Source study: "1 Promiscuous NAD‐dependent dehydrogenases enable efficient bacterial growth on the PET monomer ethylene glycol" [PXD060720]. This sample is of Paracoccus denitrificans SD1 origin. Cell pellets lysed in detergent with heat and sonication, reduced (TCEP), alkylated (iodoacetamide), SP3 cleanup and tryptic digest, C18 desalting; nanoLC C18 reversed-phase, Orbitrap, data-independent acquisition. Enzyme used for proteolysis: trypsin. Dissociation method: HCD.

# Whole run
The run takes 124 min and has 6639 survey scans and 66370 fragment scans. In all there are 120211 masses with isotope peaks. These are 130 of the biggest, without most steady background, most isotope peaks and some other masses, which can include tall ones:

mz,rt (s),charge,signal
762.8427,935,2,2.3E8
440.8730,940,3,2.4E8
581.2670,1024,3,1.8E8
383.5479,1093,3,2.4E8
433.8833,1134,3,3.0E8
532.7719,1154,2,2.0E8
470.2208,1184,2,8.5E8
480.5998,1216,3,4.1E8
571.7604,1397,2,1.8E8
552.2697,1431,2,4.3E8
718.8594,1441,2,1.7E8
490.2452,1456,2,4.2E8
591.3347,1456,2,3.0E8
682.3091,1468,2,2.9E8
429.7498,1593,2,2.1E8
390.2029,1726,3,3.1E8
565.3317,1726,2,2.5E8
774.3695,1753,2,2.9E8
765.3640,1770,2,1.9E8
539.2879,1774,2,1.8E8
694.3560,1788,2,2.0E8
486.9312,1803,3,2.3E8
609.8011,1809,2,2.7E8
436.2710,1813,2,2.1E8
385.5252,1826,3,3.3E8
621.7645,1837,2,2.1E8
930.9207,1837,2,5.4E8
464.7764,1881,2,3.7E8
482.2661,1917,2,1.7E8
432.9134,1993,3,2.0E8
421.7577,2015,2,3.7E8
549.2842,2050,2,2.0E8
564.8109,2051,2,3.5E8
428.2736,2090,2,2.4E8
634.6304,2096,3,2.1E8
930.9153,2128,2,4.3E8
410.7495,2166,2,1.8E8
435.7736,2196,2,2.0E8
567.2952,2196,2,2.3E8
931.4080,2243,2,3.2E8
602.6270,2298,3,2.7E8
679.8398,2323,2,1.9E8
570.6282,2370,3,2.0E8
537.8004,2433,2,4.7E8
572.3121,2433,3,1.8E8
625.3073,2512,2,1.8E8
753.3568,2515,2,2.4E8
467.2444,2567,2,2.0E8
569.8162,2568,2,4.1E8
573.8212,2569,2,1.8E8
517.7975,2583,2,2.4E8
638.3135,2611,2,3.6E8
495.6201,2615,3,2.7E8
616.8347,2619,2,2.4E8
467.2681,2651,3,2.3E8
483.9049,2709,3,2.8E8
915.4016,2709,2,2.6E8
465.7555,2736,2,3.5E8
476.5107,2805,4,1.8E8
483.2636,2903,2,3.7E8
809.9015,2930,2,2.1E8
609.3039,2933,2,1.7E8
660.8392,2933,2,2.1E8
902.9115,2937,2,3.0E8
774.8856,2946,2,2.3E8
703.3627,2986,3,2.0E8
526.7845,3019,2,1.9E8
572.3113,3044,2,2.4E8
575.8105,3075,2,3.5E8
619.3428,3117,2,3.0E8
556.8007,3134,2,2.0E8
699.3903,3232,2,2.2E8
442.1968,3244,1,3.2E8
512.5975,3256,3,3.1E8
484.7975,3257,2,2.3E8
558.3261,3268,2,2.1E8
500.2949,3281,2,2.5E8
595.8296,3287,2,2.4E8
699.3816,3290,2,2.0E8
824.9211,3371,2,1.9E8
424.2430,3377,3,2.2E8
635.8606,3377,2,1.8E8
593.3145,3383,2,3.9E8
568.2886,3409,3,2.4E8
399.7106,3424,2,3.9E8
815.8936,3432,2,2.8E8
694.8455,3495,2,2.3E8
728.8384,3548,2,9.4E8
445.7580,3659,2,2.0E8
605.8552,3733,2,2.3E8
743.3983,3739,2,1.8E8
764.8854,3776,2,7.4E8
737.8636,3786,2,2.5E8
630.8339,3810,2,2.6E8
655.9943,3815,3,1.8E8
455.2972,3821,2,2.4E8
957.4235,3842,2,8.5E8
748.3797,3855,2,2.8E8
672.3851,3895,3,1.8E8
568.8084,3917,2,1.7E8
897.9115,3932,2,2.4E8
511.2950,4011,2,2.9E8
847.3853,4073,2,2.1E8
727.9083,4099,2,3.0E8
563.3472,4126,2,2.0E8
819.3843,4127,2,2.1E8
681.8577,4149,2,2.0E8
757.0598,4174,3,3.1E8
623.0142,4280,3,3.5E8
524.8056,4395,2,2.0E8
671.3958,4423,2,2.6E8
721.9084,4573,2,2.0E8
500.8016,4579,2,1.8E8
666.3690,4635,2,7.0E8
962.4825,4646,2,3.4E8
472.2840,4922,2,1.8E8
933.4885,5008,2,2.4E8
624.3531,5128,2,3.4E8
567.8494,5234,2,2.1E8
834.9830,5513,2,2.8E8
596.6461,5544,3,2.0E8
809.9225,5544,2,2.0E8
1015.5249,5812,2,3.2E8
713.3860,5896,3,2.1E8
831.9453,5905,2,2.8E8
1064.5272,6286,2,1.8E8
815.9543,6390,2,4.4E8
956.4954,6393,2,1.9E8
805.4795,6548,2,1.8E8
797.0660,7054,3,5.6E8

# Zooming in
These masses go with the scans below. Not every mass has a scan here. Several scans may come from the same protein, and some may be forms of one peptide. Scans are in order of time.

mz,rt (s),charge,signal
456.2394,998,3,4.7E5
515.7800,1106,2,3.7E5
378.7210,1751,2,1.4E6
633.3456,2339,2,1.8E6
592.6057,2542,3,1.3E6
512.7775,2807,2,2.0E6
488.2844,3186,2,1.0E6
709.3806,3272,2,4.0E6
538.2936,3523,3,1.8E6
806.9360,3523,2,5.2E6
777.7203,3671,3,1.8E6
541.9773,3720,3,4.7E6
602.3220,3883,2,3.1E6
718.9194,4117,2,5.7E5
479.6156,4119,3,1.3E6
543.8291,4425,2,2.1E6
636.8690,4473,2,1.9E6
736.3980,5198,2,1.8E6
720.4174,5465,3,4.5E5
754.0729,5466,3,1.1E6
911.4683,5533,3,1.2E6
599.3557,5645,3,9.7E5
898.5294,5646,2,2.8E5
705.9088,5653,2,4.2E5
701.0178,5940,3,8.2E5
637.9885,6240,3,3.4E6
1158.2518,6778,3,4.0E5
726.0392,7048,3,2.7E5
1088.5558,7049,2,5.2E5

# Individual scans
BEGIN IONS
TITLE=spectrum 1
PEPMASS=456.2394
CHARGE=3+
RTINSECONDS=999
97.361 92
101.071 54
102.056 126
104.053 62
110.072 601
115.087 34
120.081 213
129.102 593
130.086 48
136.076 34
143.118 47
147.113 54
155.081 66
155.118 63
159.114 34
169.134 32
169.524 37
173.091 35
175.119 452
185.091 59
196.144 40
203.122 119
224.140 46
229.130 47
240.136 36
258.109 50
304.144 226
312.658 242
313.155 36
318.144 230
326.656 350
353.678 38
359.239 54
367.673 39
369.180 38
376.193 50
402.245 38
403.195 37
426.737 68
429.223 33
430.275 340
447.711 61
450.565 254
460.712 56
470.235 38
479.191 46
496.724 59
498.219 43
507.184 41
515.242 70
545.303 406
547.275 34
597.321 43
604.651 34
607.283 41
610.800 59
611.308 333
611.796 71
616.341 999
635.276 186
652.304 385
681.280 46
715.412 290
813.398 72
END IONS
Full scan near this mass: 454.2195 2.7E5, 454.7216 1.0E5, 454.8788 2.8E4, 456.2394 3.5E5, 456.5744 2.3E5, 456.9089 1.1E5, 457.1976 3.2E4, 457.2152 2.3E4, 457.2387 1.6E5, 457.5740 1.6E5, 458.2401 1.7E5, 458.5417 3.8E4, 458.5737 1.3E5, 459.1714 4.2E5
Hits:
- KQEEHVADALAR: very high, 99%
From: Succinate semialdehyde dehydrogenase (Pden_0289, A1AYQ9)
Explained peaks: y1 at 175.119; y3 at 359.239; y4 at 430.275; y5 at 545.303; y6 at 616.341; y7 at 715.412; y8++ at 426.737; b4 at 515.242; b5 at 652.304; b5++ at 326.656; b6++ at 376.193; y2-NH3 at 229.130; y11-H2O++ at 610.800; b2-NH3 at 240.136; b2-H2O++ at 120.081; b3-NH3 at 369.180; b3-NH3++ at 185.091; b4-NH3 at 498.219; b5-NH3 at 635.276; b5-NH3++ at 318.144; b6-NH3++ at 367.673; b7-NH3++ at 403.195; b8-NH3++ at 460.712; p-NH3+++ at 450.565; int. QE at 258.109; Imm-Q at 101.071; Imm-E at 102.056; Imm-H at 110.072

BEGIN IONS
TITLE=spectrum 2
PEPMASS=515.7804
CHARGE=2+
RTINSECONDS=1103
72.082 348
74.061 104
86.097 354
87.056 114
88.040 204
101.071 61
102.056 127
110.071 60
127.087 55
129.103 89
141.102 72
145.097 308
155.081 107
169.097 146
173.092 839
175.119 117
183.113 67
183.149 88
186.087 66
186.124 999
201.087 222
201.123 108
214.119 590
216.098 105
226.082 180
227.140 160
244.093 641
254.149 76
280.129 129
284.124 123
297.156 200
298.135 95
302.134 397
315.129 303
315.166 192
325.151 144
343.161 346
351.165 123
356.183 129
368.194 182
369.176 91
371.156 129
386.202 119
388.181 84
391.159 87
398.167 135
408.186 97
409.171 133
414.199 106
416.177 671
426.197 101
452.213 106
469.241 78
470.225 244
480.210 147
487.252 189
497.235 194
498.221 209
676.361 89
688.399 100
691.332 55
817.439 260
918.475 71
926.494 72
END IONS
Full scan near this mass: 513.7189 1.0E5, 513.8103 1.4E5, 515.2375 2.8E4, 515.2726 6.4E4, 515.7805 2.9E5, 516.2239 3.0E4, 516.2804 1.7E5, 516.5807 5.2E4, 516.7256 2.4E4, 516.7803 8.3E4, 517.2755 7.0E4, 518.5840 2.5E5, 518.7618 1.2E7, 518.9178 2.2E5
Hits: unassigned

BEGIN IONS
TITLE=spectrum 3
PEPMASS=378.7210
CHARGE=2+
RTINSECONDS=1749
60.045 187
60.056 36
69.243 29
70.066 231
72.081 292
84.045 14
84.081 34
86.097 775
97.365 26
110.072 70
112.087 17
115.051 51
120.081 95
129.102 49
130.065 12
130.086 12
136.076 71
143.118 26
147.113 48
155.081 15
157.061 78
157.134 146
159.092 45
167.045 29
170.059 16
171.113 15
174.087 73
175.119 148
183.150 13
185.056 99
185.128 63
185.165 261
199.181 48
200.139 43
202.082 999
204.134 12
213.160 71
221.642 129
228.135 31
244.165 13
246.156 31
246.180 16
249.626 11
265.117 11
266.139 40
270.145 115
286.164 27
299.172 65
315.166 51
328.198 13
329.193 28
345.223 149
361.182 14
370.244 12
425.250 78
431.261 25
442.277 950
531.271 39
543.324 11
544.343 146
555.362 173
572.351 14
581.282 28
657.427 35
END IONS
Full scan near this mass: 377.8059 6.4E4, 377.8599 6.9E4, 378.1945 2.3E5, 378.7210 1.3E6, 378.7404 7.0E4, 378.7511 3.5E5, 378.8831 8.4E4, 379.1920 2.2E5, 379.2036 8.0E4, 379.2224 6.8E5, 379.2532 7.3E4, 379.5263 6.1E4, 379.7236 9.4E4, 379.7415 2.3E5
Hits:
- SNLPGLR: high, 90%
From: Aminotransferase (Pden_2672, A1B5G5)
Explained peaks: y1 at 175.119; y3 at 345.223; y4 at 442.277; y4++ at 221.642; y5 at 555.362; b2 at 202.082; b3 at 315.166; y3-NH3 at 328.198; y4-NH3 at 425.250; b2-NH3 at 185.056; a1 at 60.045; a2 at 174.087; int. GL-CO at 143.118; int. PG at 155.081; int. GL at 171.113; int. NL-CO at 200.139; int. NL at 228.135; Imm-P at 70.066; Imm-L/I at 86.097; Imm-R-NH3 at 112.087

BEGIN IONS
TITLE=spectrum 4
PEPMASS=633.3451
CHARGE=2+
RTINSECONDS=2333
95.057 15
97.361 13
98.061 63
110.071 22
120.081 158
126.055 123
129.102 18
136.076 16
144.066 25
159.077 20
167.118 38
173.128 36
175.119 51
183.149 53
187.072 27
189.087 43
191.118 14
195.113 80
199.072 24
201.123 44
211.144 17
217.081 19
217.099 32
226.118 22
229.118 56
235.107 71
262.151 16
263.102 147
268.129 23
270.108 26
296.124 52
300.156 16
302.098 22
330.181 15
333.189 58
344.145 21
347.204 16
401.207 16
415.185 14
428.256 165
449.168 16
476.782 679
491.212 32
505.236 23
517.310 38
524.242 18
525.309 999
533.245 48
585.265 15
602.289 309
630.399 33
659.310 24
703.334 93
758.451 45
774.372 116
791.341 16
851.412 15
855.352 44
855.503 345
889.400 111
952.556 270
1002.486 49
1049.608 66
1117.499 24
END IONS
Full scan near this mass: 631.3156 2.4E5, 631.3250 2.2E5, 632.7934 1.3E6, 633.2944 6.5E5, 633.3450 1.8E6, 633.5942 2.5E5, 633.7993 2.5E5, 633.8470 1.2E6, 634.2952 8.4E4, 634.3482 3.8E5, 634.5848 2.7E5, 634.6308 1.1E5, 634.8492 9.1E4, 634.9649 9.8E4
Hits:
- DTPPPGALAVATR: very high, 99%
From: Aminotransferase (Pden_2672, A1B5G5)
Explained peaks: y1 at 175.119; y3 at 347.204; y5 at 517.310; y6 at 630.399; y8 at 758.451; y9 at 855.503; y9++ at 428.256; y10 at 952.556; y10++ at 476.782; y11 at 1049.608; y11++ at 525.309; b2 at 217.081; y3-NH3 at 330.181; b2-H2O at 199.072; b3-H2O at 296.124; a2 at 189.087; int. PP-CO at 167.118; int. PP at 195.113; int. PGA at 226.118
Apparently also in the isolation window: FDLDATPGDASR (2+, m/z 632.79): y2 at 262.151; b2 at 263.102; y3 at 333.189; b4 at 491.212; y5 at 505.236; y6 at 602.289; y7 at 703.334; y8 at 774.372; y9 at 889.400; y10 at 1002.486

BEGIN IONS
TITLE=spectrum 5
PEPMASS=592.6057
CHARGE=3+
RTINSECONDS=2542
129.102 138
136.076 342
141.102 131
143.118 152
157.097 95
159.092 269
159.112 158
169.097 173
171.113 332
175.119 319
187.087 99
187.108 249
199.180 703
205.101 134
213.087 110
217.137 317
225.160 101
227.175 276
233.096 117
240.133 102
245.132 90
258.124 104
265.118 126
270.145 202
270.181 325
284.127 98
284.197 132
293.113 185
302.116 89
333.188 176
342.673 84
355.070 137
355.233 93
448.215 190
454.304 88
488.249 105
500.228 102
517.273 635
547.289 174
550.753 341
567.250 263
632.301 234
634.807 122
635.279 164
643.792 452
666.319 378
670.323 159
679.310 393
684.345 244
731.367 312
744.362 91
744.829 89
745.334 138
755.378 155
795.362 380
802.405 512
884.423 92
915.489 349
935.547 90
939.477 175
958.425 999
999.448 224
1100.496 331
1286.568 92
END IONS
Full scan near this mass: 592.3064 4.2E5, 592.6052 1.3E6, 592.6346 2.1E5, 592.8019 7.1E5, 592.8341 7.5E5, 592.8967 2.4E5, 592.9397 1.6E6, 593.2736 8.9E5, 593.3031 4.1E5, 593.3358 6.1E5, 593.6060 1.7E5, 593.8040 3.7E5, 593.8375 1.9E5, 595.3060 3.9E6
Hits:
- VSTMAWTDEAHVDASR: very high, 99%
From: Aminotransferase (Pden_2672, A1B5G5)
Explained peaks: y1 at 175.119; y3 at 333.188; y4 at 448.215; y6 at 684.345; y6++ at 342.673; y7 at 755.378; y8 at 884.423; y9 at 999.448; y9++ at 500.228; y10 at 1100.496; y10++ at 550.753; y11 at 1286.568; y11++ at 643.792; y12++ at 679.310; y13++ at 744.829; b2 at 187.108; y11-NH3++ at 635.279; b2-H2O at 169.097; b3-H2O at 270.145; a2 at 159.112; Imm-W at 159.092; y13++ M+1 at 745.334
Apparently also in the isolation window: LIYEVYNDR (2+, m/z 592.80): b2 at 227.175; y4 at 567.250; y5 at 666.319; y6 at 795.362; y7 at 958.425

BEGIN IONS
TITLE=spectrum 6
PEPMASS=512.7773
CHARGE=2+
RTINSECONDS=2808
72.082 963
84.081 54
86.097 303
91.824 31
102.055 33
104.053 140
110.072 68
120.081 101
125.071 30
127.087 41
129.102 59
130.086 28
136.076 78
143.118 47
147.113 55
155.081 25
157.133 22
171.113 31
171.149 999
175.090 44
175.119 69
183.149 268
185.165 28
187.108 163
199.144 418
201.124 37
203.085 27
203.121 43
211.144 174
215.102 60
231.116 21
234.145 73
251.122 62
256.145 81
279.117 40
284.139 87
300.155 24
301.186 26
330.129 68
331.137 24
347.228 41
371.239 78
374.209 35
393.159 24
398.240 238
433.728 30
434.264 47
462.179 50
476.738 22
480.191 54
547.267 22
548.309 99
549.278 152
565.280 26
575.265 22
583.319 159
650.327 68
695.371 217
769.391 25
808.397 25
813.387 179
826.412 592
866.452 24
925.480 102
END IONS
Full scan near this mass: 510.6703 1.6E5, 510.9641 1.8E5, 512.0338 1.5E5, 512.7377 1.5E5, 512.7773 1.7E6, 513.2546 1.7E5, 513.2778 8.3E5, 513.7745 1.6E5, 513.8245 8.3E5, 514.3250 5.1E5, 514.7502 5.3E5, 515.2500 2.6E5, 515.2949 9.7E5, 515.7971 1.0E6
Hits:
- VVMFNSLSK: very high, 99%
From: Aminotransferase (Pden_2672, A1B5G5)
Explained peaks: y1 at 147.113; y2 at 234.145; y3 at 347.228; y4 at 434.264; y5 at 548.309; y6 at 695.371; y7 at 826.412; y8 at 925.480; b2 at 199.144; y1-H2O at 129.102; y1-NH3 at 130.086; y7-H2O at 808.397; a2 at 171.149; int. SL at 201.124; int. VM-CO at 203.121; int. VM at 231.116; int. MF-CO at 251.122; int. MF at 279.117; int. MFN at 393.159; int. MFNS at 480.191; Imm-V at 72.082; Imm-K-NH3 at 84.081; Imm-L/I at 86.097; Imm-M at 104.053; Imm-F at 120.081

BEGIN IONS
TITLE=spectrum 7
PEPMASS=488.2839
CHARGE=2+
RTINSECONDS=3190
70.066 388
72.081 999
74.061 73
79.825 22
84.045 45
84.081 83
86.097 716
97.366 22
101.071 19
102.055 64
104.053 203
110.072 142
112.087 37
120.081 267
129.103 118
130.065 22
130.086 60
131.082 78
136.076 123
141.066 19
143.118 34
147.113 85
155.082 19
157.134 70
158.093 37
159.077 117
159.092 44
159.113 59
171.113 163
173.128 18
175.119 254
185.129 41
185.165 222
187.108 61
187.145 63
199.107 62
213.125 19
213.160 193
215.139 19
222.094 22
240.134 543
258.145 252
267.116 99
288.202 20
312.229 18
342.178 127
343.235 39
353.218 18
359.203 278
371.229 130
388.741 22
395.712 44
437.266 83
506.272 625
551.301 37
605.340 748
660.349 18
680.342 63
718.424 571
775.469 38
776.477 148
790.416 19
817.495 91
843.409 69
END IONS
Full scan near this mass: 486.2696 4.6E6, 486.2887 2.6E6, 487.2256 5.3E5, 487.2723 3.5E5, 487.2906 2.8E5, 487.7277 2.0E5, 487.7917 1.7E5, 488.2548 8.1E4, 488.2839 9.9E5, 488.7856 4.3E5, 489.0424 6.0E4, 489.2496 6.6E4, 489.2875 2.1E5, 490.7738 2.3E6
Hits:
- ASVLVFPSR: very high, 99%
From: Glycosyl transferase, group 1 (Pden_5040, A1BC56)
Explained peaks: y1 at 175.119; y3 at 359.203; y4 at 506.272; y5 at 605.340; y6 at 718.424; y7 at 817.495; b2 at 159.077; b3 at 258.145; b4 at 371.229; y1-NH3 at 158.093; y3-NH3 at 342.178; b2-H2O at 141.066; b3-H2O at 240.134; b4-H2O at 353.218; a2 at 131.082; a4 at 343.235; int. SV-CO at 159.113; int. VL-CO at 185.165; int. SV at 187.108; int. VL at 213.160; int. VLV at 312.229; Imm-P at 70.066; Imm-V at 72.081; Imm-L/I at 86.097; Imm-R-NH3 at 112.087; Imm-F at 120.081

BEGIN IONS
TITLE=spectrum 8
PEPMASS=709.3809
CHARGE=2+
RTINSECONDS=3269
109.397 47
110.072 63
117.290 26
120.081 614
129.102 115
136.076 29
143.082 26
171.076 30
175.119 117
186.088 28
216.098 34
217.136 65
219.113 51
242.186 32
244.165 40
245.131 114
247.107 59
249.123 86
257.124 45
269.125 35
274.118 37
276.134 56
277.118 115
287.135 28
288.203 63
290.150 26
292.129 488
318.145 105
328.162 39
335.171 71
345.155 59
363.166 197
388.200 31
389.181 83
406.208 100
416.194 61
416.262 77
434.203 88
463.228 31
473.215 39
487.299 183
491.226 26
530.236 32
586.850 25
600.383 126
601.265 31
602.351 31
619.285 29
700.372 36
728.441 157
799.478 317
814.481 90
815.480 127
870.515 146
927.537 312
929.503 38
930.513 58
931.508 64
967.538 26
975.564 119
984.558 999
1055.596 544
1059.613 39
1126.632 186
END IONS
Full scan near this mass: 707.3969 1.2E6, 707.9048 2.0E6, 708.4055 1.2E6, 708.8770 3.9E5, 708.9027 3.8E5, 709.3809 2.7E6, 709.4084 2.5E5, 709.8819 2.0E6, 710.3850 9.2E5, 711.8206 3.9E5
Hits:
- SGFAAGGAAQIAQLR: very high, 99%
From: Aminotransferase (Pden_2672, A1B5G5)
Explained peaks: y1 at 175.119; y2 at 288.203; y3 at 416.262; y4 at 487.299; y5 at 600.383; y6 at 728.441; y7 at 799.478; y8 at 870.515; y9 at 927.537; y10 at 984.558; y11 at 1055.596; y12 at 1126.632; b3 at 292.129; b4 at 363.166; b5 at 434.203; b6 at 491.226; b8 at 619.285; y10-NH3 at 967.538; b3-H2O at 274.118; b4-H2O at 345.155; b5-H2O at 416.194; b6-H2O at 473.215; b7-H2O at 530.236; a4 at 335.171; a5 at 406.208; a6 at 463.228; p-H2O++ at 700.372; int. AA at 143.082; int. AGG at 186.088; int. FA at 219.113; int. AAGG at 257.124; int. GFA at 276.134; int. FAA at 290.150; int. GAAQ at 328.162; Imm-F at 120.081

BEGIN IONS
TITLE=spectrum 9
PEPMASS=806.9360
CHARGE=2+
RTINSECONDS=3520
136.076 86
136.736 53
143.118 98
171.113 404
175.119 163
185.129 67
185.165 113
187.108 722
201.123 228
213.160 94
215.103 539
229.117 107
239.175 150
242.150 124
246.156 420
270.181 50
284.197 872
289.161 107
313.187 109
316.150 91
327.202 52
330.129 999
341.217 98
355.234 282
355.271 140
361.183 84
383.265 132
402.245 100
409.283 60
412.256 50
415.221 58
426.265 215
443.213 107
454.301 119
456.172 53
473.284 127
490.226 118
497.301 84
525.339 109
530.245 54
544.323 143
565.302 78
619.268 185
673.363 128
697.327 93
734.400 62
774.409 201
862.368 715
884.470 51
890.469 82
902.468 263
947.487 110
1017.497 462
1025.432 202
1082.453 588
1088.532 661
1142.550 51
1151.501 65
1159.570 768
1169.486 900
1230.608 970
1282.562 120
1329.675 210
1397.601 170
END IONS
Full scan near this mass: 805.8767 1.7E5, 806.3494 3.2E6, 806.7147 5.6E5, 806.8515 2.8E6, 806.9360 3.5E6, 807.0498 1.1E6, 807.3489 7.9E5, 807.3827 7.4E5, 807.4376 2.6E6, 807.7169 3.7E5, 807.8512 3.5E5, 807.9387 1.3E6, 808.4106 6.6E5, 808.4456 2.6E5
Hits:
- VALVAAADQTEAALNR: very high, 99%
From: Aminotransferase (Pden_2672, A1B5G5)
Explained peaks: y1 at 175.119; y2 at 289.161; y3 at 402.245; y4 at 473.284; y5 at 544.323; y6 at 673.363; y7 at 774.409; y8 at 902.468; y9 at 1017.497; y10 at 1088.532; y11 at 1159.570; y12 at 1230.608; y13 at 1329.675; b2 at 171.113; b3 at 284.197; b4 at 383.265; b5 at 454.301; b6 at 525.339; y11-NH3 at 1142.550; a2 at 143.118; a4 at 355.271; int. AL at 185.129; int. LV-CO at 185.165; int. LV at 213.160; int. VAA at 242.150; int. VAAA at 313.187; int. ALVA at 355.234
Apparently also in the isolation window: DVDLSGYGWEEDAR (2+, m/z 806.35): b2 at 215.103; y2 at 246.156; b3 at 330.129; y3 at 361.183; b4 at 443.213; y4 at 490.226; b5 at 530.245; y5 at 619.268; y7 at 862.368; y8 at 1025.432; y9 at 1082.453; y10 at 1169.486; y11 at 1282.562; y12 at 1397.601

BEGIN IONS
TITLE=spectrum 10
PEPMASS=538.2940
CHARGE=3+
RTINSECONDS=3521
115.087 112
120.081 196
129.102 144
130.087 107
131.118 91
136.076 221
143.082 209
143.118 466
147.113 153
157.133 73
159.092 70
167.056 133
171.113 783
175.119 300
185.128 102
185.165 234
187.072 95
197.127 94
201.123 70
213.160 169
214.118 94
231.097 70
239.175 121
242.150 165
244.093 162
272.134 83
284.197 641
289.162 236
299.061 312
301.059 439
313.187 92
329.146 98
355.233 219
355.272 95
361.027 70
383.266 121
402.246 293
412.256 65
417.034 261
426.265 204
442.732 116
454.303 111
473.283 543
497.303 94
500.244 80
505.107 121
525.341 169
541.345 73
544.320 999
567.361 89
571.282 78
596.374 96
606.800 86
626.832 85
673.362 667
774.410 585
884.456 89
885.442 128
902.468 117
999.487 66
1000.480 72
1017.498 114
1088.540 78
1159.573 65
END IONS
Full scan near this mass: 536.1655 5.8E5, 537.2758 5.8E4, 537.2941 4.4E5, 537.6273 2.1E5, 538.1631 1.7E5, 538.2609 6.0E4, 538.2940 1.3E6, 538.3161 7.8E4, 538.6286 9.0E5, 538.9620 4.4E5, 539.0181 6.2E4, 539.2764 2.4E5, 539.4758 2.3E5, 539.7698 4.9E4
Same neutral mass as scan 9, in a different charge state and at about the same time. Shared peaks include that scan's y4, y5, y6, y7, y8, y9, y10 and y11.
Hits:
- VALVAAADQTEAALNR: very high, 99%
From: Aminotransferase (Pden_2672, A1B5G5)
Explained peaks: y1 at 175.119; y2 at 289.162; y3 at 402.246; y4 at 473.283; y5 at 544.320; y6 at 673.362; y7 at 774.410; y8 at 902.468; y9 at 1017.498; y10 at 1088.540; y11 at 1159.573; b2 at 171.113; b3 at 284.197; b4 at 383.266; b5 at 454.303; b6 at 525.341; b7 at 596.374; y2-NH3 at 272.134; y8-H2O at 884.456; y8-NH3 at 885.442; y8-H2O++ at 442.732; y9-H2O at 999.487; y9-H2O++ at 500.244; y11-H2O++ at 571.282; y12-H2O++ at 606.800; a2 at 143.118; a4 at 355.272; int. AA-CO at 115.087; int. AA at 143.082; int. AL-CO at 157.133; int. AL at 185.128; int. LV-CO at 185.165; int. AD at 187.072; int. LV at 213.160; int. AAA at 214.118; int. TE at 231.097; int. VAA at 242.150; int. DQ at 244.093; int. VAAA at 313.187; int. AAAD at 329.146; int. ALVA at 355.233

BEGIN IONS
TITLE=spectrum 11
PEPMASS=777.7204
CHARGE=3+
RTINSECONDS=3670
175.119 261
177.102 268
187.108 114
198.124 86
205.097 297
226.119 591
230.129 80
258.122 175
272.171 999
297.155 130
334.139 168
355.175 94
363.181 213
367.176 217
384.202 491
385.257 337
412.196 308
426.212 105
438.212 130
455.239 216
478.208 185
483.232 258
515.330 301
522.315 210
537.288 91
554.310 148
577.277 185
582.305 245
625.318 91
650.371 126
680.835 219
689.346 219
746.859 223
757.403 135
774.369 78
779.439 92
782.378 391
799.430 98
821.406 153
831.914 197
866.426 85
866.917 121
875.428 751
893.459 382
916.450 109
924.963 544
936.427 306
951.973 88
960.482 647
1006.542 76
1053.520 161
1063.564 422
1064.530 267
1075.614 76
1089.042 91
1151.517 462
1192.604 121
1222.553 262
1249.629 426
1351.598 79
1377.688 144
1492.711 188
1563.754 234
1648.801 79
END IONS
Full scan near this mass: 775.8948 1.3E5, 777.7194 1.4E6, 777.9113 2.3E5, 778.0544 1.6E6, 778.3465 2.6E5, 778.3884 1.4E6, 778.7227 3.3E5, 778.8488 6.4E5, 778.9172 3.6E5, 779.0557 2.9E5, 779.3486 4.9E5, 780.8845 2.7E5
Hits:
- GPAWAVSVADQGEGIDQQHLPR: very high, 99%
From: histidine kinase (Pden_3938, A1B910)
Explained peaks: y1 at 175.119; y2 at 272.171; y3 at 385.257; y4 at 522.315; y5 at 650.371; y7 at 893.459; y8 at 1006.542; y9 at 1063.564; y10 at 1192.604; y11 at 1249.629; y11++ at 625.318; y12 at 1377.688; y12++ at 689.346; y13 at 1492.711; y13++ at 746.859; y14 at 1563.754; y14++ at 782.378; y15++ at 831.914; y16++ at 875.428; y17++ at 924.963; y18++ at 960.482; y19++ at 1053.520; y20++ at 1089.042; b3 at 226.119; b4 at 412.196; b5 at 483.232; b6 at 582.305; y12-NH3++ at 680.835; y16-H2O++ at 866.426; y16-NH3++ at 866.917; y17-NH3++ at 916.450; y18-NH3++ at 951.973; a3 at 198.124; a4 at 384.202; a5 at 455.239; a6 at 554.310; int. VS at 187.108; int. AW-CO at 230.129; int. AW at 258.122; int. PAW at 355.175; int. PAWA at 426.212

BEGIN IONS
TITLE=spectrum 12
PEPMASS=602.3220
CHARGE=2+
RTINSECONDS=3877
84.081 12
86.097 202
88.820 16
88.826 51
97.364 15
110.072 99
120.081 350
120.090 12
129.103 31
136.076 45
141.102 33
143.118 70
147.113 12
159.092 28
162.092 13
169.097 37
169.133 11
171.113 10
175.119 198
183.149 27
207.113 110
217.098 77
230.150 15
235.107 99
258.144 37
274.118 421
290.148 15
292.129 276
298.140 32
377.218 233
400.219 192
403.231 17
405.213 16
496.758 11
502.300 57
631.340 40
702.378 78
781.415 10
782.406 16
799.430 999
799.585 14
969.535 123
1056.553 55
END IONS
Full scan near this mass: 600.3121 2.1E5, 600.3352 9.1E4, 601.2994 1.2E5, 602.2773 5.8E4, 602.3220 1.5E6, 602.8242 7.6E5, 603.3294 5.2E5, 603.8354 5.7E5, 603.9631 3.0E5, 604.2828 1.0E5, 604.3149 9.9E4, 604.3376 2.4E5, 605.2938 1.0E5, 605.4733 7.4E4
Hits:
- FSGLPAEVLDR: very high, 99%
From: Aminotransferase (Pden_2672, A1B5G5)
Explained peaks: y1 at 175.119; y2 at 290.148; y3 at 403.231; y4 at 502.300; y5 at 631.340; y6 at 702.378; y7 at 799.430; y7++ at 400.219; y9 at 969.535; b2 at 235.107; b3 at 292.129; b4 at 405.213; y7-H2O at 781.415; y7-NH3 at 782.406; b2-H2O at 217.098; b3-H2O at 274.118; a2 at 207.113; a4 at 377.218; int. PA-CO at 141.102; int. GL-CO at 143.118; int. PA at 169.097; int. GL at 171.113; int. SGL at 258.144; int. PAE at 298.140; Imm-L/I at 86.097; Imm-F at 120.081

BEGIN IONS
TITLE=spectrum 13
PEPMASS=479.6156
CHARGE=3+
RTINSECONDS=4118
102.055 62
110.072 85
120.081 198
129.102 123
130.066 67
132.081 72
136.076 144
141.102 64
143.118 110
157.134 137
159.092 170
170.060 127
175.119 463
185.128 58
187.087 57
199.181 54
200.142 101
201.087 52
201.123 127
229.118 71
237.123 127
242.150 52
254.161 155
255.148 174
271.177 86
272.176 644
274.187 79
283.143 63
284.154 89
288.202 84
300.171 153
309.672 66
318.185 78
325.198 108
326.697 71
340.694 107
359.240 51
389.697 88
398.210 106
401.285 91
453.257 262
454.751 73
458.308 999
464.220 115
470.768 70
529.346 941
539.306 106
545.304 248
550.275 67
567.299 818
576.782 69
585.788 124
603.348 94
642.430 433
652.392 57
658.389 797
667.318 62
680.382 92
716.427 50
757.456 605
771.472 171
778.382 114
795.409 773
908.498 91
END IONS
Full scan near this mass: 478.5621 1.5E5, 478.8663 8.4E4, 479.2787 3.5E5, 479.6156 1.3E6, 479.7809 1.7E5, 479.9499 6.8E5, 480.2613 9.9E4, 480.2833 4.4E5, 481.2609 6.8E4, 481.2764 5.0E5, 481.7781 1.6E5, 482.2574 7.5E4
Hits:
- RPAQNLDLAGLLR: very high, 99%
From: histidine kinase (Pden_3938, A1B910)
Explained peaks: y1 at 175.119; y2 at 288.202; y3 at 401.285; y4 at 458.308; y5 at 529.346; y6 at 642.430; y7 at 757.456; b2 at 254.161; b3 at 325.198; b4 at 453.257; b5 at 567.299; b5++ at 284.154; b6 at 680.382; b6++ at 340.694; b7 at 795.409; b7++ at 398.210; b8 at 908.498; b8++ at 454.751; y2-NH3 at 271.177; b5-NH3 at 550.275; b7-NH3 at 778.382; b7-NH3++ at 389.697; a5 at 539.306; a6 at 652.392; int. LA-CO at 157.134; int. LA at 185.128; int. LD-CO at 201.123; int. LD at 229.118; int. LAG at 242.150
Apparently also in the isolation window: WIIGELAR (2+, m/z 479.28): b2 at 300.171; y3 at 359.240; y5 at 545.304; y6 at 658.389; y7 at 771.472

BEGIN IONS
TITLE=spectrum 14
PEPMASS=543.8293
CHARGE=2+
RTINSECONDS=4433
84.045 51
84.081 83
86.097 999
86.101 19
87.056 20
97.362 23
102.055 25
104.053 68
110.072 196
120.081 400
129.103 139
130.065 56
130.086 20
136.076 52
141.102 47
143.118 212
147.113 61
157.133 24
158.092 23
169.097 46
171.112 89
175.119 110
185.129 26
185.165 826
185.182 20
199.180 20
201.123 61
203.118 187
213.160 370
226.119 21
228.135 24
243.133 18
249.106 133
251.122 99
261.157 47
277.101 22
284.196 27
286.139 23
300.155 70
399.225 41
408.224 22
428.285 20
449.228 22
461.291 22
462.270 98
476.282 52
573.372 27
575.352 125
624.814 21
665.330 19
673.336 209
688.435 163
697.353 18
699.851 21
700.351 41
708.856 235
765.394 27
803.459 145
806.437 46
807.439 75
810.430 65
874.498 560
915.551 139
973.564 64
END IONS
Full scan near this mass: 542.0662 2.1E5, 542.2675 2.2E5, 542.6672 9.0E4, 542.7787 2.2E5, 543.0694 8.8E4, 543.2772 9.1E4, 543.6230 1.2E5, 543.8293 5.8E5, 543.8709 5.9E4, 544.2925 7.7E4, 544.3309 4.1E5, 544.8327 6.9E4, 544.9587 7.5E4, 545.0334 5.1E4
Hits:
- LVADLLSLSR: very high, 99%
From: histidine kinase (Pden_3938, A1B910)
Explained peaks: y1 at 175.119; y4 at 462.270; y5 at 575.352; y6 at 688.435; y7 at 803.459; y8 at 874.498; y9 at 973.564; b2 at 213.160; b3 at 284.196; b4 at 399.225; y1-NH3 at 158.092; a2 at 185.165; int. VA-CO at 143.118; int. VA at 171.112; int. LS at 201.123; int. VAD at 286.139; int. ADL at 300.155; Imm-L/I at 86.097

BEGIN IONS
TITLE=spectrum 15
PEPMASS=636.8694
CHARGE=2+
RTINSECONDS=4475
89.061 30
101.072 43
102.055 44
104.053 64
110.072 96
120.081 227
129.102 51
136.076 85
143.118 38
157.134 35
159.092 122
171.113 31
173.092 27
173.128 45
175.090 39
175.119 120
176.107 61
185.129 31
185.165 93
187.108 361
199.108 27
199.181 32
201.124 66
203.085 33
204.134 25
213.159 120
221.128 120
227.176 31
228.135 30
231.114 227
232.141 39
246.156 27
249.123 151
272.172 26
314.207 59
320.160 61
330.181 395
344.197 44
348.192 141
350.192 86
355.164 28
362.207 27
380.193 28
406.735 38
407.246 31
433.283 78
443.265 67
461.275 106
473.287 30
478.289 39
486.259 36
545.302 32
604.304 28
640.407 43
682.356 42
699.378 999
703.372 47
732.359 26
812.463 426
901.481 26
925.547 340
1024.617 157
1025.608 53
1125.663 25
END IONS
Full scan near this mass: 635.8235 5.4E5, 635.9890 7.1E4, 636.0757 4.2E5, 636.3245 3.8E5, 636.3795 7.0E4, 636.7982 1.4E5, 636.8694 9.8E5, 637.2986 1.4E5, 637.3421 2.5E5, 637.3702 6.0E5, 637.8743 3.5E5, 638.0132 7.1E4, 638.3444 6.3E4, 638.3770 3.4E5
Hits:
- FTVILPEQIGR: very high, 99%
From: histidine kinase (Pden_3938, A1B910)
Explained peaks: y1 at 175.119; y2 at 232.141; y4 at 473.287; y6 at 699.378; y6++ at 350.192; y7 at 812.463; y7++ at 406.735; y8 at 925.547; y9 at 1024.617; y10 at 1125.663; b2 at 249.123; b3 at 348.192; b4 at 461.275; y6-NH3 at 682.356; b2-H2O at 231.114; b3-H2O at 330.181; b4-H2O at 443.265; a2 at 221.128; a4 at 433.283; int. IG-CO at 143.118; int. IG at 171.113; int. TV-CO at 173.128; int. VI-CO at 185.165; int. IL-CO at 199.181; int. TV at 201.124; int. VI at 213.159; int. IL at 227.176; int. TVI at 314.207; int. PEQ at 355.164; Imm-Q at 101.072; Imm-E at 102.055; Imm-F at 120.081

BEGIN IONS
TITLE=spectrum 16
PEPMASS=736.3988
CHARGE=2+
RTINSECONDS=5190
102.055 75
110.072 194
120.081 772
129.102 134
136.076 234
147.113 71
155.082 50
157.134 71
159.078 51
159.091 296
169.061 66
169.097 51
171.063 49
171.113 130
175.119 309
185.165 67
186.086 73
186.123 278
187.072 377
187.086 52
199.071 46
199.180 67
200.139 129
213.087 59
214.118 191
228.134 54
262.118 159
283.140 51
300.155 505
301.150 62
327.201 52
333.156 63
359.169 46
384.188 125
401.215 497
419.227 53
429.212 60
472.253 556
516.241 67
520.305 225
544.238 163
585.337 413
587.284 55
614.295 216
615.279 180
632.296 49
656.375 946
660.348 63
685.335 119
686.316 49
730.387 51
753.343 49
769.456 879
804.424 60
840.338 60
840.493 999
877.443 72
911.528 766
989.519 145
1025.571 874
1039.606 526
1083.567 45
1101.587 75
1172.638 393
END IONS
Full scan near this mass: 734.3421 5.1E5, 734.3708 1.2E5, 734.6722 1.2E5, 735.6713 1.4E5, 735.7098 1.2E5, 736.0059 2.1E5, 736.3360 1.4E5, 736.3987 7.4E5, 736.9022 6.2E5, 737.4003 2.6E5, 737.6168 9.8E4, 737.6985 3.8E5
Hits:
- EGLFNAALALAPER: very high, 99%
From: Aminotransferase (Pden_2672, A1B5G5)
Explained peaks: y1 at 175.119; y3 at 401.215; y4 at 472.253; y5 at 585.337; y6 at 656.375; y7 at 769.456; y8 at 840.493; y9 at 911.528; y10 at 1025.571; y11 at 1172.638; b2 at 187.072; b3 at 300.155; b6 at 632.296; y3-NH3 at 384.188; b2-H2O at 169.061; b4-H2O at 429.212; b5-NH3 at 544.238; b6-H2O at 614.295; b6-NH3 at 615.279; b7-H2O at 685.335; b7-NH3 at 686.316; a1 at 102.055; a2 at 159.078; int. AP at 169.097; int. GL at 171.113; int. NA at 186.086; int. FN at 262.118; int. AALA at 327.201; int. FNA at 333.156; Imm-F at 120.081

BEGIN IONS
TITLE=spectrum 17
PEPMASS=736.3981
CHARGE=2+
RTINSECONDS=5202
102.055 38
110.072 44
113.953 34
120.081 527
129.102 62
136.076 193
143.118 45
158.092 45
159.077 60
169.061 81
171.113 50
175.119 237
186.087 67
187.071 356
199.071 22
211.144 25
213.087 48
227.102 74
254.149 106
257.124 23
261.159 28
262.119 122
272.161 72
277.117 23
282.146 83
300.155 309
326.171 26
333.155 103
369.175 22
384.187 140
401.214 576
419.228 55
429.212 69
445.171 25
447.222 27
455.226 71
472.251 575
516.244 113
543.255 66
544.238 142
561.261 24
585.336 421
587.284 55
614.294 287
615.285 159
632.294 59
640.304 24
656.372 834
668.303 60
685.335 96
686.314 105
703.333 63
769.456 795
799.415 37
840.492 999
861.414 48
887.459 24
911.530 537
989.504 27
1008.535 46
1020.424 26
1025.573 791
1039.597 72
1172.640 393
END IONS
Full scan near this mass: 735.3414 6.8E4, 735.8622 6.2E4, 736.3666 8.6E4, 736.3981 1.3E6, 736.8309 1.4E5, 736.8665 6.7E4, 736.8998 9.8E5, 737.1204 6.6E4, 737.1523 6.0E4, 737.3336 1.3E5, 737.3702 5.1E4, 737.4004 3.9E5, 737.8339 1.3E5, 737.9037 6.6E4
Same precursor as scan 16 and at about the same time. Shared peaks include that scan's y4, y5, y6, y7, y8, y9, y10 and y11.
Hits:
- EGLFNAALALAPER: very high, 99%
From: Aminotransferase (Pden_2672, A1B5G5)
Explained peaks: y1 at 175.119; y3 at 401.214; y4 at 472.251; y5 at 585.336; y6 at 656.372; y7 at 769.456; y8 at 840.492; y9 at 911.530; y10 at 1025.573; y11 at 1172.640; b2 at 187.071; b3 at 300.155; b4 at 447.222; b5 at 561.261; b9 at 887.459; y1-NH3 at 158.092; y3-NH3 at 384.187; y4-NH3 at 455.226; b2-H2O at 169.061; b3-H2O at 282.146; b4-H2O at 429.212; b5-H2O at 543.255; b5-NH3 at 544.238; b6-H2O at 614.294; b7-H2O at 685.335; b7-NH3 at 686.314; a1 at 102.055; a2 at 159.077; a3 at 272.161; a4 at 419.228; int. GL-CO at 143.118; int. GL at 171.113; int. NA at 186.087; int. PE at 227.102; int. NAA at 257.124; int. LF at 261.159; int. FN at 262.119; int. FNA at 333.155; Imm-F at 120.081

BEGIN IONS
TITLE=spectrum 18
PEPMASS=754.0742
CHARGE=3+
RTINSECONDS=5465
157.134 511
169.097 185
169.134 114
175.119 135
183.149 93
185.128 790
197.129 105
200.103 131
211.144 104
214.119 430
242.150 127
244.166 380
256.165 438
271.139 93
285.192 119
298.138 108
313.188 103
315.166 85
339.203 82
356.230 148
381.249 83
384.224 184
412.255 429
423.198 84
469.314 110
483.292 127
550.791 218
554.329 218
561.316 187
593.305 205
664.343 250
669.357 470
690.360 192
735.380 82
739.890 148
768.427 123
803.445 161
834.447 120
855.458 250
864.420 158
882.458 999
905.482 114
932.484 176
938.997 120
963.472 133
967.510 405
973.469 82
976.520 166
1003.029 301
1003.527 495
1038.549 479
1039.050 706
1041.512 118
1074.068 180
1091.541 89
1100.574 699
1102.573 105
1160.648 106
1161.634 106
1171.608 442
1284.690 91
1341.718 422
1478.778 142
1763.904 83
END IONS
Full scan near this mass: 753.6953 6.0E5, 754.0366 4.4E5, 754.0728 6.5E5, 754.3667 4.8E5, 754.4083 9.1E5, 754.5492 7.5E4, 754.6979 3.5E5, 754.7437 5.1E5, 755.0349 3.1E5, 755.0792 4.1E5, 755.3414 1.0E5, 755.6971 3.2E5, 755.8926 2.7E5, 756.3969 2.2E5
Hits:
- LAAAGLPTSHGIAPAEIESWLR: very high, 99%
From: Glycosyl transferase, group 1 (Pden_5040, A1BC56)
Explained peaks: y1 at 175.119; y4 at 561.316; y5 at 690.360; y6 at 803.445; y7 at 932.484; y8 at 1003.527; y9 at 1100.574; y9++ at 550.791; y10 at 1171.608; y11 at 1284.690; y12 at 1341.718; y13 at 1478.778; y13++ at 739.890; y16 at 1763.904; y16++ at 882.458; y17++ at 938.997; y18++ at 967.510; y19++ at 1003.029; y20++ at 1038.549; y21++ at 1074.068; b2 at 185.128; b3 at 256.165; b5 at 384.224; b11 at 976.520; b13 at 1160.648; a2 at 157.134; a5 at 356.230; int. AP at 169.097; int. LP-CO at 183.149; int. AAG at 200.103; int. LP at 211.144; int. AAA at 214.119; int. AGL at 242.150; int. AAAG at 271.139; int. PAE at 298.138; int. AAGL at 313.188; int. AGLP at 339.203; int. PTSH at 423.198; int. PTSHGI at 593.305; y20++ M+1 at 1039.050

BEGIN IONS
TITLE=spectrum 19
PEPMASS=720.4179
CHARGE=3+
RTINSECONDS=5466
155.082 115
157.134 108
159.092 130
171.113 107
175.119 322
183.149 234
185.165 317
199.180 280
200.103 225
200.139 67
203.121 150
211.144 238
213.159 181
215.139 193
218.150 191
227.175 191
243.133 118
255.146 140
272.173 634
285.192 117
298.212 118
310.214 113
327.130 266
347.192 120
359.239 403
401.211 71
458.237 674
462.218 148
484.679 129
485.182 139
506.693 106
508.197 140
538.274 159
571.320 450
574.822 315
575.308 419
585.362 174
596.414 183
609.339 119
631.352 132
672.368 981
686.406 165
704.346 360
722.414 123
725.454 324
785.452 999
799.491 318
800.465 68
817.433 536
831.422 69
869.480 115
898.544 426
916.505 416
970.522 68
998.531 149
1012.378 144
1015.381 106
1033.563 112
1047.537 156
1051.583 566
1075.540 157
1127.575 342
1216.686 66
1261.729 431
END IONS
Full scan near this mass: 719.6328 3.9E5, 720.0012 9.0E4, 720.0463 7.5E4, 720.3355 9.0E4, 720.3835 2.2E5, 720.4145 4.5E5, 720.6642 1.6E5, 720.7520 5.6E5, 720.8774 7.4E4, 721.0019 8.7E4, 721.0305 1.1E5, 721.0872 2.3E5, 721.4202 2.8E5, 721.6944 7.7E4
Hits:
- KLLAGIEPGGDPLILTIGEPR: very high, 99%
From: Aminotransferase (Pden_2672, A1B5G5)
Explained peaks: y1 at 175.119; y2 at 272.173; y3 at 401.211; y4 at 458.237; y5 at 571.320; y6 at 672.368; y7 at 785.452; y8 at 898.544; b6 at 596.414; b7 at 725.454; b11 at 1051.583; b12++ at 574.822; b13 at 1261.729; b13++ at 631.352; y2-NH3 at 255.146; b11-H2O at 1033.563; int. PG at 155.082; int. GI at 171.113; int. PL-CO at 183.149; int. LL-CO at 199.180; int. PL at 211.144; int. LT at 215.139; int. LL at 227.175; int. IE at 243.133; int. LLA at 298.212; int. PGGD at 327.130

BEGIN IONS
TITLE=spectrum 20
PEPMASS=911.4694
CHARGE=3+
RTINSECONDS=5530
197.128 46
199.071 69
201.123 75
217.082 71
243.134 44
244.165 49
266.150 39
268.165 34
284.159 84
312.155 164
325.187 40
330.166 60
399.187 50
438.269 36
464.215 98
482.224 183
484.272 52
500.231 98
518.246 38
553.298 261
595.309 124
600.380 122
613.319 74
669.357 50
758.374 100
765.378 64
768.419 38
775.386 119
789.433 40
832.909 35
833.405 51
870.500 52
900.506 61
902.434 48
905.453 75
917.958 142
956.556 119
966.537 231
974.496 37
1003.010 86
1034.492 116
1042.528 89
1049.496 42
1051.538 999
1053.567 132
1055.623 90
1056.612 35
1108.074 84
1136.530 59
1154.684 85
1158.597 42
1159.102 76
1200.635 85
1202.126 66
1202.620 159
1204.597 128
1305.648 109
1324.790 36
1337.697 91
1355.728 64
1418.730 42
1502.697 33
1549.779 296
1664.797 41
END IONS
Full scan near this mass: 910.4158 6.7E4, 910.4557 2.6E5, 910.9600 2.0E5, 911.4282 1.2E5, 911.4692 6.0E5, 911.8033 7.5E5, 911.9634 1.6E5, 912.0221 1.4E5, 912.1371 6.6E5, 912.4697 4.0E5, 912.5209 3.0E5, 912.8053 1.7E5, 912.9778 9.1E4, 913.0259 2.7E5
Hits:
- ESISTLPGIGIDPDHFSPGPDLLAQR: very high, 99%
From: Glycosyl transferase, group 1 (Pden_5040, A1BC56)
Explained peaks: y5 at 600.380; y9 at 966.537; y10 at 1053.567; y11 at 1200.635; y12 at 1337.697; y12++ at 669.357; y14 at 1549.779; y14++ at 775.386; y15 at 1664.797; y15++ at 832.909; y17++ at 917.958; y18++ at 974.496; y19++ at 1003.010; y20++ at 1051.538; y21++ at 1108.074; y22++ at 1158.597; y23++ at 1202.126; b2 at 217.082; b3 at 330.166; b5 at 518.246; y20-H2O++ at 1042.528; b2-H2O at 199.071; b3-H2O at 312.155; b4-H2O at 399.187; b5-H2O at 500.231; b6-H2O at 613.319; p-H2O+++ at 905.453; int. LPG at 268.165; int. PGIG at 325.187; int. PGIGI at 438.269; int. PGIGID at 553.298; y15++ M+1 at 833.405; y22++ M+1 at 1159.102; y23++ M+1 at 1202.620
Apparently also in the isolation window: TVGFLTGIEFPVSENGR (2+, m/z 911.97): b2 at 201.123; y9 at 1034.492; y11 at 1204.597; y12 at 1305.648; y13 at 1418.730

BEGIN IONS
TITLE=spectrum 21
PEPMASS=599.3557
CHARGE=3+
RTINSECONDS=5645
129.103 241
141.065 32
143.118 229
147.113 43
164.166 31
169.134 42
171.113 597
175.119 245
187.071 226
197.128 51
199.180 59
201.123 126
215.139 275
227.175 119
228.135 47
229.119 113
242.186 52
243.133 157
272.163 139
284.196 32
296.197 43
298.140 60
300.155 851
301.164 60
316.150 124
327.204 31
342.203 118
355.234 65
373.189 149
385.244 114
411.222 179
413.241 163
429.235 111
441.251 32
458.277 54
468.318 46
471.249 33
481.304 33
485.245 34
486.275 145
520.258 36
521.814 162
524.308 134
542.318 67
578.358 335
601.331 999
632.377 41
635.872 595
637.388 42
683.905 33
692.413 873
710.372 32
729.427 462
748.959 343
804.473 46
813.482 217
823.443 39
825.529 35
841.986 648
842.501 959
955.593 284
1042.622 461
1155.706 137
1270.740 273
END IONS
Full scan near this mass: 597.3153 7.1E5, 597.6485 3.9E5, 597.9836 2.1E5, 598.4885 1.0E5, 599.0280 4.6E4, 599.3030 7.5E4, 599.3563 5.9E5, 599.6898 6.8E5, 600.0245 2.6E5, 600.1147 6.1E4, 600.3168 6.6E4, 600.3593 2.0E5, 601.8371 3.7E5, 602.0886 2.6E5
Hits:
- LGELIDLSILKPVTER: very high, 99%
From: Transcriptional regulator, GntR family (Pden_0279, A1AYP9)
Explained peaks: y1 at 175.119; y5 at 601.331; y5++ at 301.164; y6 at 729.427; y7 at 842.501; y8 at 955.593; y9 at 1042.622; y9++ at 521.814; y10 at 1155.706; y10++ at 578.358; y11 at 1270.740; y11++ at 635.872; y12++ at 692.413; y13++ at 748.959; y14++ at 813.482; y15++ at 841.986; b2 at 171.113; b3 at 300.155; b4 at 413.241; y12-NH3++ at 683.905; y14-H2O++ at 804.473; b8-H2O at 823.443; a2 at 143.118; a3 at 272.163; a4 at 385.244; int. PV-CO at 169.134; int. GE at 187.071; int. PV at 197.128; int. LI-CO at 199.180; int. LS at 201.123; int. EL-CO at 215.139; int. LI at 227.175; int. ID at 229.119; int. LK at 242.186; int. EL at 243.133; int. DLS-H2O at 298.140; int. DLS at 316.150; int. LID at 342.203; int. IDLS at 429.235

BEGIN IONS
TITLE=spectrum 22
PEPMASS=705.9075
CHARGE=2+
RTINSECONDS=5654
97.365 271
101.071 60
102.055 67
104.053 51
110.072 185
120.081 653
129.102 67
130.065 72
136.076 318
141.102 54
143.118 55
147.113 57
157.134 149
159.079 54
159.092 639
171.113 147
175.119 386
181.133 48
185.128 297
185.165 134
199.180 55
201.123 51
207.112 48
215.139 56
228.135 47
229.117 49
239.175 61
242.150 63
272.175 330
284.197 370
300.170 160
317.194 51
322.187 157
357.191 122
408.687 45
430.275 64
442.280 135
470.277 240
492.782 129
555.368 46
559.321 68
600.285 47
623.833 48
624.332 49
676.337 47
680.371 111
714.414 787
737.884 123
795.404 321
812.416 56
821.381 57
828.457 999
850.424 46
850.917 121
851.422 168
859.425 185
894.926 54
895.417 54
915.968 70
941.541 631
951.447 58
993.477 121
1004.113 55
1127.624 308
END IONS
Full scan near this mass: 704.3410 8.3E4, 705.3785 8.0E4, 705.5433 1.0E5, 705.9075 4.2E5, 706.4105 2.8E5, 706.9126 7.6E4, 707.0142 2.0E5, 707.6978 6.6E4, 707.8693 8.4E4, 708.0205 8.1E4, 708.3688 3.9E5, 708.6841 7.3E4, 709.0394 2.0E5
Hits:
- LGLWINPSLIER: very high, 99%
From: DSBA oxidoreductase (Pden_0952, A1B0L9)
Explained peaks: y1 at 175.119; y6 at 714.414; y7 at 828.457; y8 at 941.541; y9 at 1127.624; b2 at 171.113; b3 at 284.197; b4 at 470.277; b6-NH3 at 680.371; a2 at 143.118; a4 at 442.280; int. SL at 201.123; int. IN at 228.135; int. LW-CO at 272.175; int. LW at 300.170; int. GLW at 357.191; Imm-E at 102.055; Imm-W at 159.092

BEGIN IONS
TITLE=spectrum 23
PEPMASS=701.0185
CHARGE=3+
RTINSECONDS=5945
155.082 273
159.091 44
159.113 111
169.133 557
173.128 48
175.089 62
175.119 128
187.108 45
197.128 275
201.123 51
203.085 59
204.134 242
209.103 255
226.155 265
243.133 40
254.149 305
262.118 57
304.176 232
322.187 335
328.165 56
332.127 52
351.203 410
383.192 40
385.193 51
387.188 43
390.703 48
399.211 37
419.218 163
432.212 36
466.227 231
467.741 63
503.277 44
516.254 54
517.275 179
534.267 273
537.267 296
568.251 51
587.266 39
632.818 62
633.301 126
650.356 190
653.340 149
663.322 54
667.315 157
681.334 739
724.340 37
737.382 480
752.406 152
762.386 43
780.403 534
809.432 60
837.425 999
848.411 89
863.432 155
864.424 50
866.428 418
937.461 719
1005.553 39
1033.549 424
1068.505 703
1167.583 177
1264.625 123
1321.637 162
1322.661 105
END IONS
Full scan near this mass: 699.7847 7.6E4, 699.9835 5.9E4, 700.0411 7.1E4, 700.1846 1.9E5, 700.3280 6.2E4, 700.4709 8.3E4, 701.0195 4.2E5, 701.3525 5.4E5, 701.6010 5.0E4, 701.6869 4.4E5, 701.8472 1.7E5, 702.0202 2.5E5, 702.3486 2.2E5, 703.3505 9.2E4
Hits:
- HALPDFVGPVMAESIADFGK: very high, 99%
From: Aminotransferase (Pden_2672, A1B5G5)
Explained peaks: y2 at 204.134; y3 at 351.203; y4 at 466.227; y5 at 537.267; y6 at 650.356; y7 at 737.382; y8 at 866.428; y9 at 937.461; y10 at 1068.505; y11 at 1167.583; y12 at 1264.625; y12++ at 632.818; y13 at 1321.637; b2 at 209.103; b3 at 322.187; b5 at 534.267; b6 at 681.334; b7 at 780.403; b7++ at 390.703; b8 at 837.425; b8++ at 419.218; b9++ at 467.741; b10 at 1033.549; b10++ at 517.275; y2-NH3 at 187.108; y8-H2O at 848.411; b3-H2O at 304.176; b5-H2O at 516.254; b6-H2O at 663.322; b7-H2O at 762.386; a6 at 653.340; a7 at 752.406; a8 at 809.432; a10 at 1005.553; int. GP at 155.082; int. PV-CO at 169.133; int. SI-CO at 173.128; int. MA-CO at 175.089; int. PV at 197.128; int. SI at 201.123; int. MA at 203.085; int. VGP at 254.149; int. MAE at 332.127; int. GPVM at 385.193; int. SIAD at 387.188

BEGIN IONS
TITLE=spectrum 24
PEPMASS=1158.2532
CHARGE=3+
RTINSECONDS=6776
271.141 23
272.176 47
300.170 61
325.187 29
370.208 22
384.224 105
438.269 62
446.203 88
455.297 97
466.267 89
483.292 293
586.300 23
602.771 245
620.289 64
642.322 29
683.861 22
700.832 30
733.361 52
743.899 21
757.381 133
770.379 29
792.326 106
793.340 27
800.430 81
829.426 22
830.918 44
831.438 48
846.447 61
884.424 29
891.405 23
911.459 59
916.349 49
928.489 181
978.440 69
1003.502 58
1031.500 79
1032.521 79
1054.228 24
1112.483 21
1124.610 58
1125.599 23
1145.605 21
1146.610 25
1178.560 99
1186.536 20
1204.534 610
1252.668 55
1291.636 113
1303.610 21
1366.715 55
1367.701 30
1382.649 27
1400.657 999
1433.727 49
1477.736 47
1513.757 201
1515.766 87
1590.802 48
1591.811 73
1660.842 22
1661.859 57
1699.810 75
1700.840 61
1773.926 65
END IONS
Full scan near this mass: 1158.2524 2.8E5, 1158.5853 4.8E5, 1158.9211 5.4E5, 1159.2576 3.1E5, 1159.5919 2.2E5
Hits:
- VLGNVPGYQPVQGGFFLWLPVPESVGDSEDAAK: very high, 99%
From: Aminotransferase (Pden_2672, A1B5G5)
Explained peaks: y6 at 620.289; y9 at 891.405; y9++ at 446.203; y10 at 978.440; y12 at 1204.534; y12++ at 602.771; y13 at 1303.610; y14 at 1400.657; y14++ at 700.832; y15++ at 757.381; y16 at 1699.810; b4 at 384.224; b5 at 483.292; b8 at 800.430; b9 at 928.489; b11 at 1124.610; b12 at 1252.668; b14 at 1366.715; b16 at 1660.842; b17 at 1773.926; y12-H2O at 1186.536; y14-H2O at 1382.649; b5-NH3 at 466.267; b9-NH3 at 911.459; a5 at 455.297; int. GNV at 271.141; int. LW-CO at 272.176; int. LW at 300.170; int. QPV at 325.187; int. PVQGGF at 586.300; int. PGYQPV at 642.322

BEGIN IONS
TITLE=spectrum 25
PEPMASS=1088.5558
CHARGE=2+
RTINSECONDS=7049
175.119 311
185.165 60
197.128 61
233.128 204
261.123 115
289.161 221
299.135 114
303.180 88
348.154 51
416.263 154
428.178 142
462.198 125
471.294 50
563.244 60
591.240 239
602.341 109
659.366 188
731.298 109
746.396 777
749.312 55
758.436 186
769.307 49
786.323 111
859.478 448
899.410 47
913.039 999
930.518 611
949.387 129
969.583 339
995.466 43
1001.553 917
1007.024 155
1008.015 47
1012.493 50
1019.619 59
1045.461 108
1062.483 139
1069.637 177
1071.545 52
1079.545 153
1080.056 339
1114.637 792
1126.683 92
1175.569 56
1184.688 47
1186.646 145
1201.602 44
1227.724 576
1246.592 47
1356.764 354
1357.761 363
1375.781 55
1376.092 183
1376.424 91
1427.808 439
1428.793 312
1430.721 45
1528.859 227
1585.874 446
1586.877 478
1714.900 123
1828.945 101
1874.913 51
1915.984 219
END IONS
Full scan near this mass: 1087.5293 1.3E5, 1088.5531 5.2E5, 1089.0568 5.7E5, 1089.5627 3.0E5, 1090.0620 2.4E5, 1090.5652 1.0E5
Hits:
- YPSNEGTAELLAAISGWLQR: very high, 99%
From: Aminotransferase (Pden_2672, A1B5G5)
Explained peaks: y1 at 175.119; y2 at 303.180; y3 at 416.263; y4 at 602.341; y5 at 659.366; y6 at 746.396; y7 at 859.478; y8 at 930.518; y9 at 1001.553; y10 at 1114.637; y11 at 1227.724; y12 at 1356.764; y13 at 1427.808; y14 at 1528.859; y15 at 1585.874; y16 at 1714.900; y17 at 1828.945; y18 at 1915.984; y19++ at 1007.024; b2 at 261.123; b3 at 348.154; b4 at 462.198; b5 at 591.240; b7 at 749.312; b9 at 949.387; b10 at 1062.483; b11 at 1175.569; b12 at 1246.592; b14 at 1430.721; b7-H2O at 731.298; b10-NH3 at 1045.461; a2 at 233.128; a5 at 563.244; p-H2O++ at 1079.545; p-NH3++ at 1080.056; int. PSN at 299.135; int. PSNE at 428.178; y12 M+1 at 1357.761; y15 M+1 at 1586.877

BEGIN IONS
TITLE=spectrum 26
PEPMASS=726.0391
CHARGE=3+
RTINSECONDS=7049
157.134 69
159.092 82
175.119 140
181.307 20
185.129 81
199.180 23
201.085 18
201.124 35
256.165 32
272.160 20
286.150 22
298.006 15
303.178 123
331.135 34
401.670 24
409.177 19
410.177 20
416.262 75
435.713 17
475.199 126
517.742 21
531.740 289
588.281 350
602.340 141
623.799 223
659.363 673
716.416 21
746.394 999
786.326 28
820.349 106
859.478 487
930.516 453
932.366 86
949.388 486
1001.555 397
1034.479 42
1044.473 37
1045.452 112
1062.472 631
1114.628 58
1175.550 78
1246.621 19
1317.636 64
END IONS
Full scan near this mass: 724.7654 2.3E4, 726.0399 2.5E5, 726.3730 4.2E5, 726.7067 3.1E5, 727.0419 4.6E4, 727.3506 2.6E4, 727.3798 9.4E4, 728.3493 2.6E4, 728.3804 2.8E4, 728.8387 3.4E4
Same neutral mass as scan 25, at another charge and at about the same time. Recurring here: scan 25's y3, y4, y5, y6, y7, y8, y9 and y10.
Hits:
- YPSNEGTAELLAAISGWLQR: very high, 98%
From: Aminotransferase (Pden_2672, A1B5G5)
Explained peaks: y1 at 175.119; y2 at 303.178; y3 at 416.262; y4 at 602.340; y5 at 659.363; y6 at 746.394; y7 at 859.478; y8 at 930.516; y9 at 1001.555; y10 at 1114.628; b8 at 820.349; b9 at 949.388; b10 at 1062.472; b11 at 1175.550; b13 at 1317.636; y2-NH3 at 286.150; b9-NH3 at 932.366; b10-H2O at 1044.473; b10-NH3 at 1045.452; a10 at 1034.479; int. LA-CO at 157.134; int. LA at 185.129; int. AE at 201.085; int. IS at 201.124; int. LAA at 256.165; int. AIS at 272.160; Imm-W at 159.092

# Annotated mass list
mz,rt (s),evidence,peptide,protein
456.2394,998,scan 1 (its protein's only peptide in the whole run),KQEEHVADALAR,Succinate semialdehyde dehydrogenase (A1AYQ9) (rests on one peptide)
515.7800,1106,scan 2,unknown,-
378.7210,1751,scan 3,SNLPGLR,Aminotransferase (A1B5G5)
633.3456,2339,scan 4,DTPPPGALAVATR,Aminotransferase (A1B5G5)
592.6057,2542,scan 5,VSTMAWTDEAHVDASR,Aminotransferase (A1B5G5)
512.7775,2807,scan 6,VVMFNSLSK,Aminotransferase (A1B5G5)
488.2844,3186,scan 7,ASVLVFPSR,"Glycosyl transferase, group 1 (A1BC56)"
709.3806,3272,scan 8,SGFAAGGAAQIAQLR,Aminotransferase (A1B5G5)
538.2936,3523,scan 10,VALVAAADQTEAALNR,Aminotransferase (A1B5G5)
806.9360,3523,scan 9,VALVAAADQTEAALNR,Aminotransferase (A1B5G5)
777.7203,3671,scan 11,GPAWAVSVADQGEGIDQQHLPR,histidine kinase (A1B910)
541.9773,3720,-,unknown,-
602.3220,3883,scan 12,FSGLPAEVLDR,Aminotransferase (A1B5G5)
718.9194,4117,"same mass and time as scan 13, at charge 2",RPAQNLDLAGLLR,histidine kinase (A1B910)
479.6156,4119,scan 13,RPAQNLDLAGLLR,histidine kinase (A1B910)
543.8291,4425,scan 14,LVADLLSLSR,histidine kinase (A1B910)
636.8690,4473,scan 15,FTVILPEQIGR,histidine kinase (A1B910)
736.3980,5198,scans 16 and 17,EGLFNAALALAPER,Aminotransferase (A1B5G5)
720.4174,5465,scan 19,KLLAGIEPGGDPLILTIGEPR,Aminotransferase (A1B5G5)
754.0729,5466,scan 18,LAAAGLPTSHGIAPAEIESWLR,"Glycosyl transferase, group 1 (A1BC56)"
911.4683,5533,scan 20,ESISTLPGIGIDPDHFSPGPDLLAQR,"Glycosyl transferase, group 1 (A1BC56)"
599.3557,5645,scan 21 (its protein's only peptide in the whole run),LGELIDLSILKPVTER,"Transcriptional regulator, GntR family (A1AYP9) (rests on one peptide)"
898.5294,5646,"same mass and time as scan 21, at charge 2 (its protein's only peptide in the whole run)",LGELIDLSILKPVTER,"Transcriptional regulator, GntR family (A1AYP9) (rests on one peptide)"
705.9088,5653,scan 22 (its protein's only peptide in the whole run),LGLWINPSLIER,DSBA oxidoreductase (A1B0L9) (rests on one peptide)
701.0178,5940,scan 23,HALPDFVGPVMAESIADFGK,Aminotransferase (A1B5G5)
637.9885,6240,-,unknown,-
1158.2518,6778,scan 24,VLGNVPGYQPVQGGFFLWLPVPESVGDSEDAAK,Aminotransferase (A1B5G5)
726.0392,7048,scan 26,YPSNEGTAELLAAISGWLQR,Aminotransferase (A1B5G5)
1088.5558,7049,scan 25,YPSNEGTAELLAAISGWLQR,Aminotransferase (A1B5G5)

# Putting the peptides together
- Scans 3, 4, 5, 6, 8, 9, 10, 12, 16, 17, 19, 23, 24, 25 and 26: 12 peptides of Aminotransferase (Pden_2672, A1B5G5). These scans cover residues 20-80, 99-112, 156-166, 214-226, 233-241, 243-264, 281-296, 309-341 and 373-388 of its 397 residues.
- Scans 7, 18 and 20: 3 peptides of Glycosyl transferase, group 1 (Pden_5040, A1BC56). These scans cover residues 165-190, 221-242 and 262-270 of its 362 residues.
- Scans 11, 13, 14 and 15: 4 peptides of histidine kinase (Pden_3938, A1B910). These scans cover residues 169-178, 186-198, 269-290 and 339-349 of its 350 residues.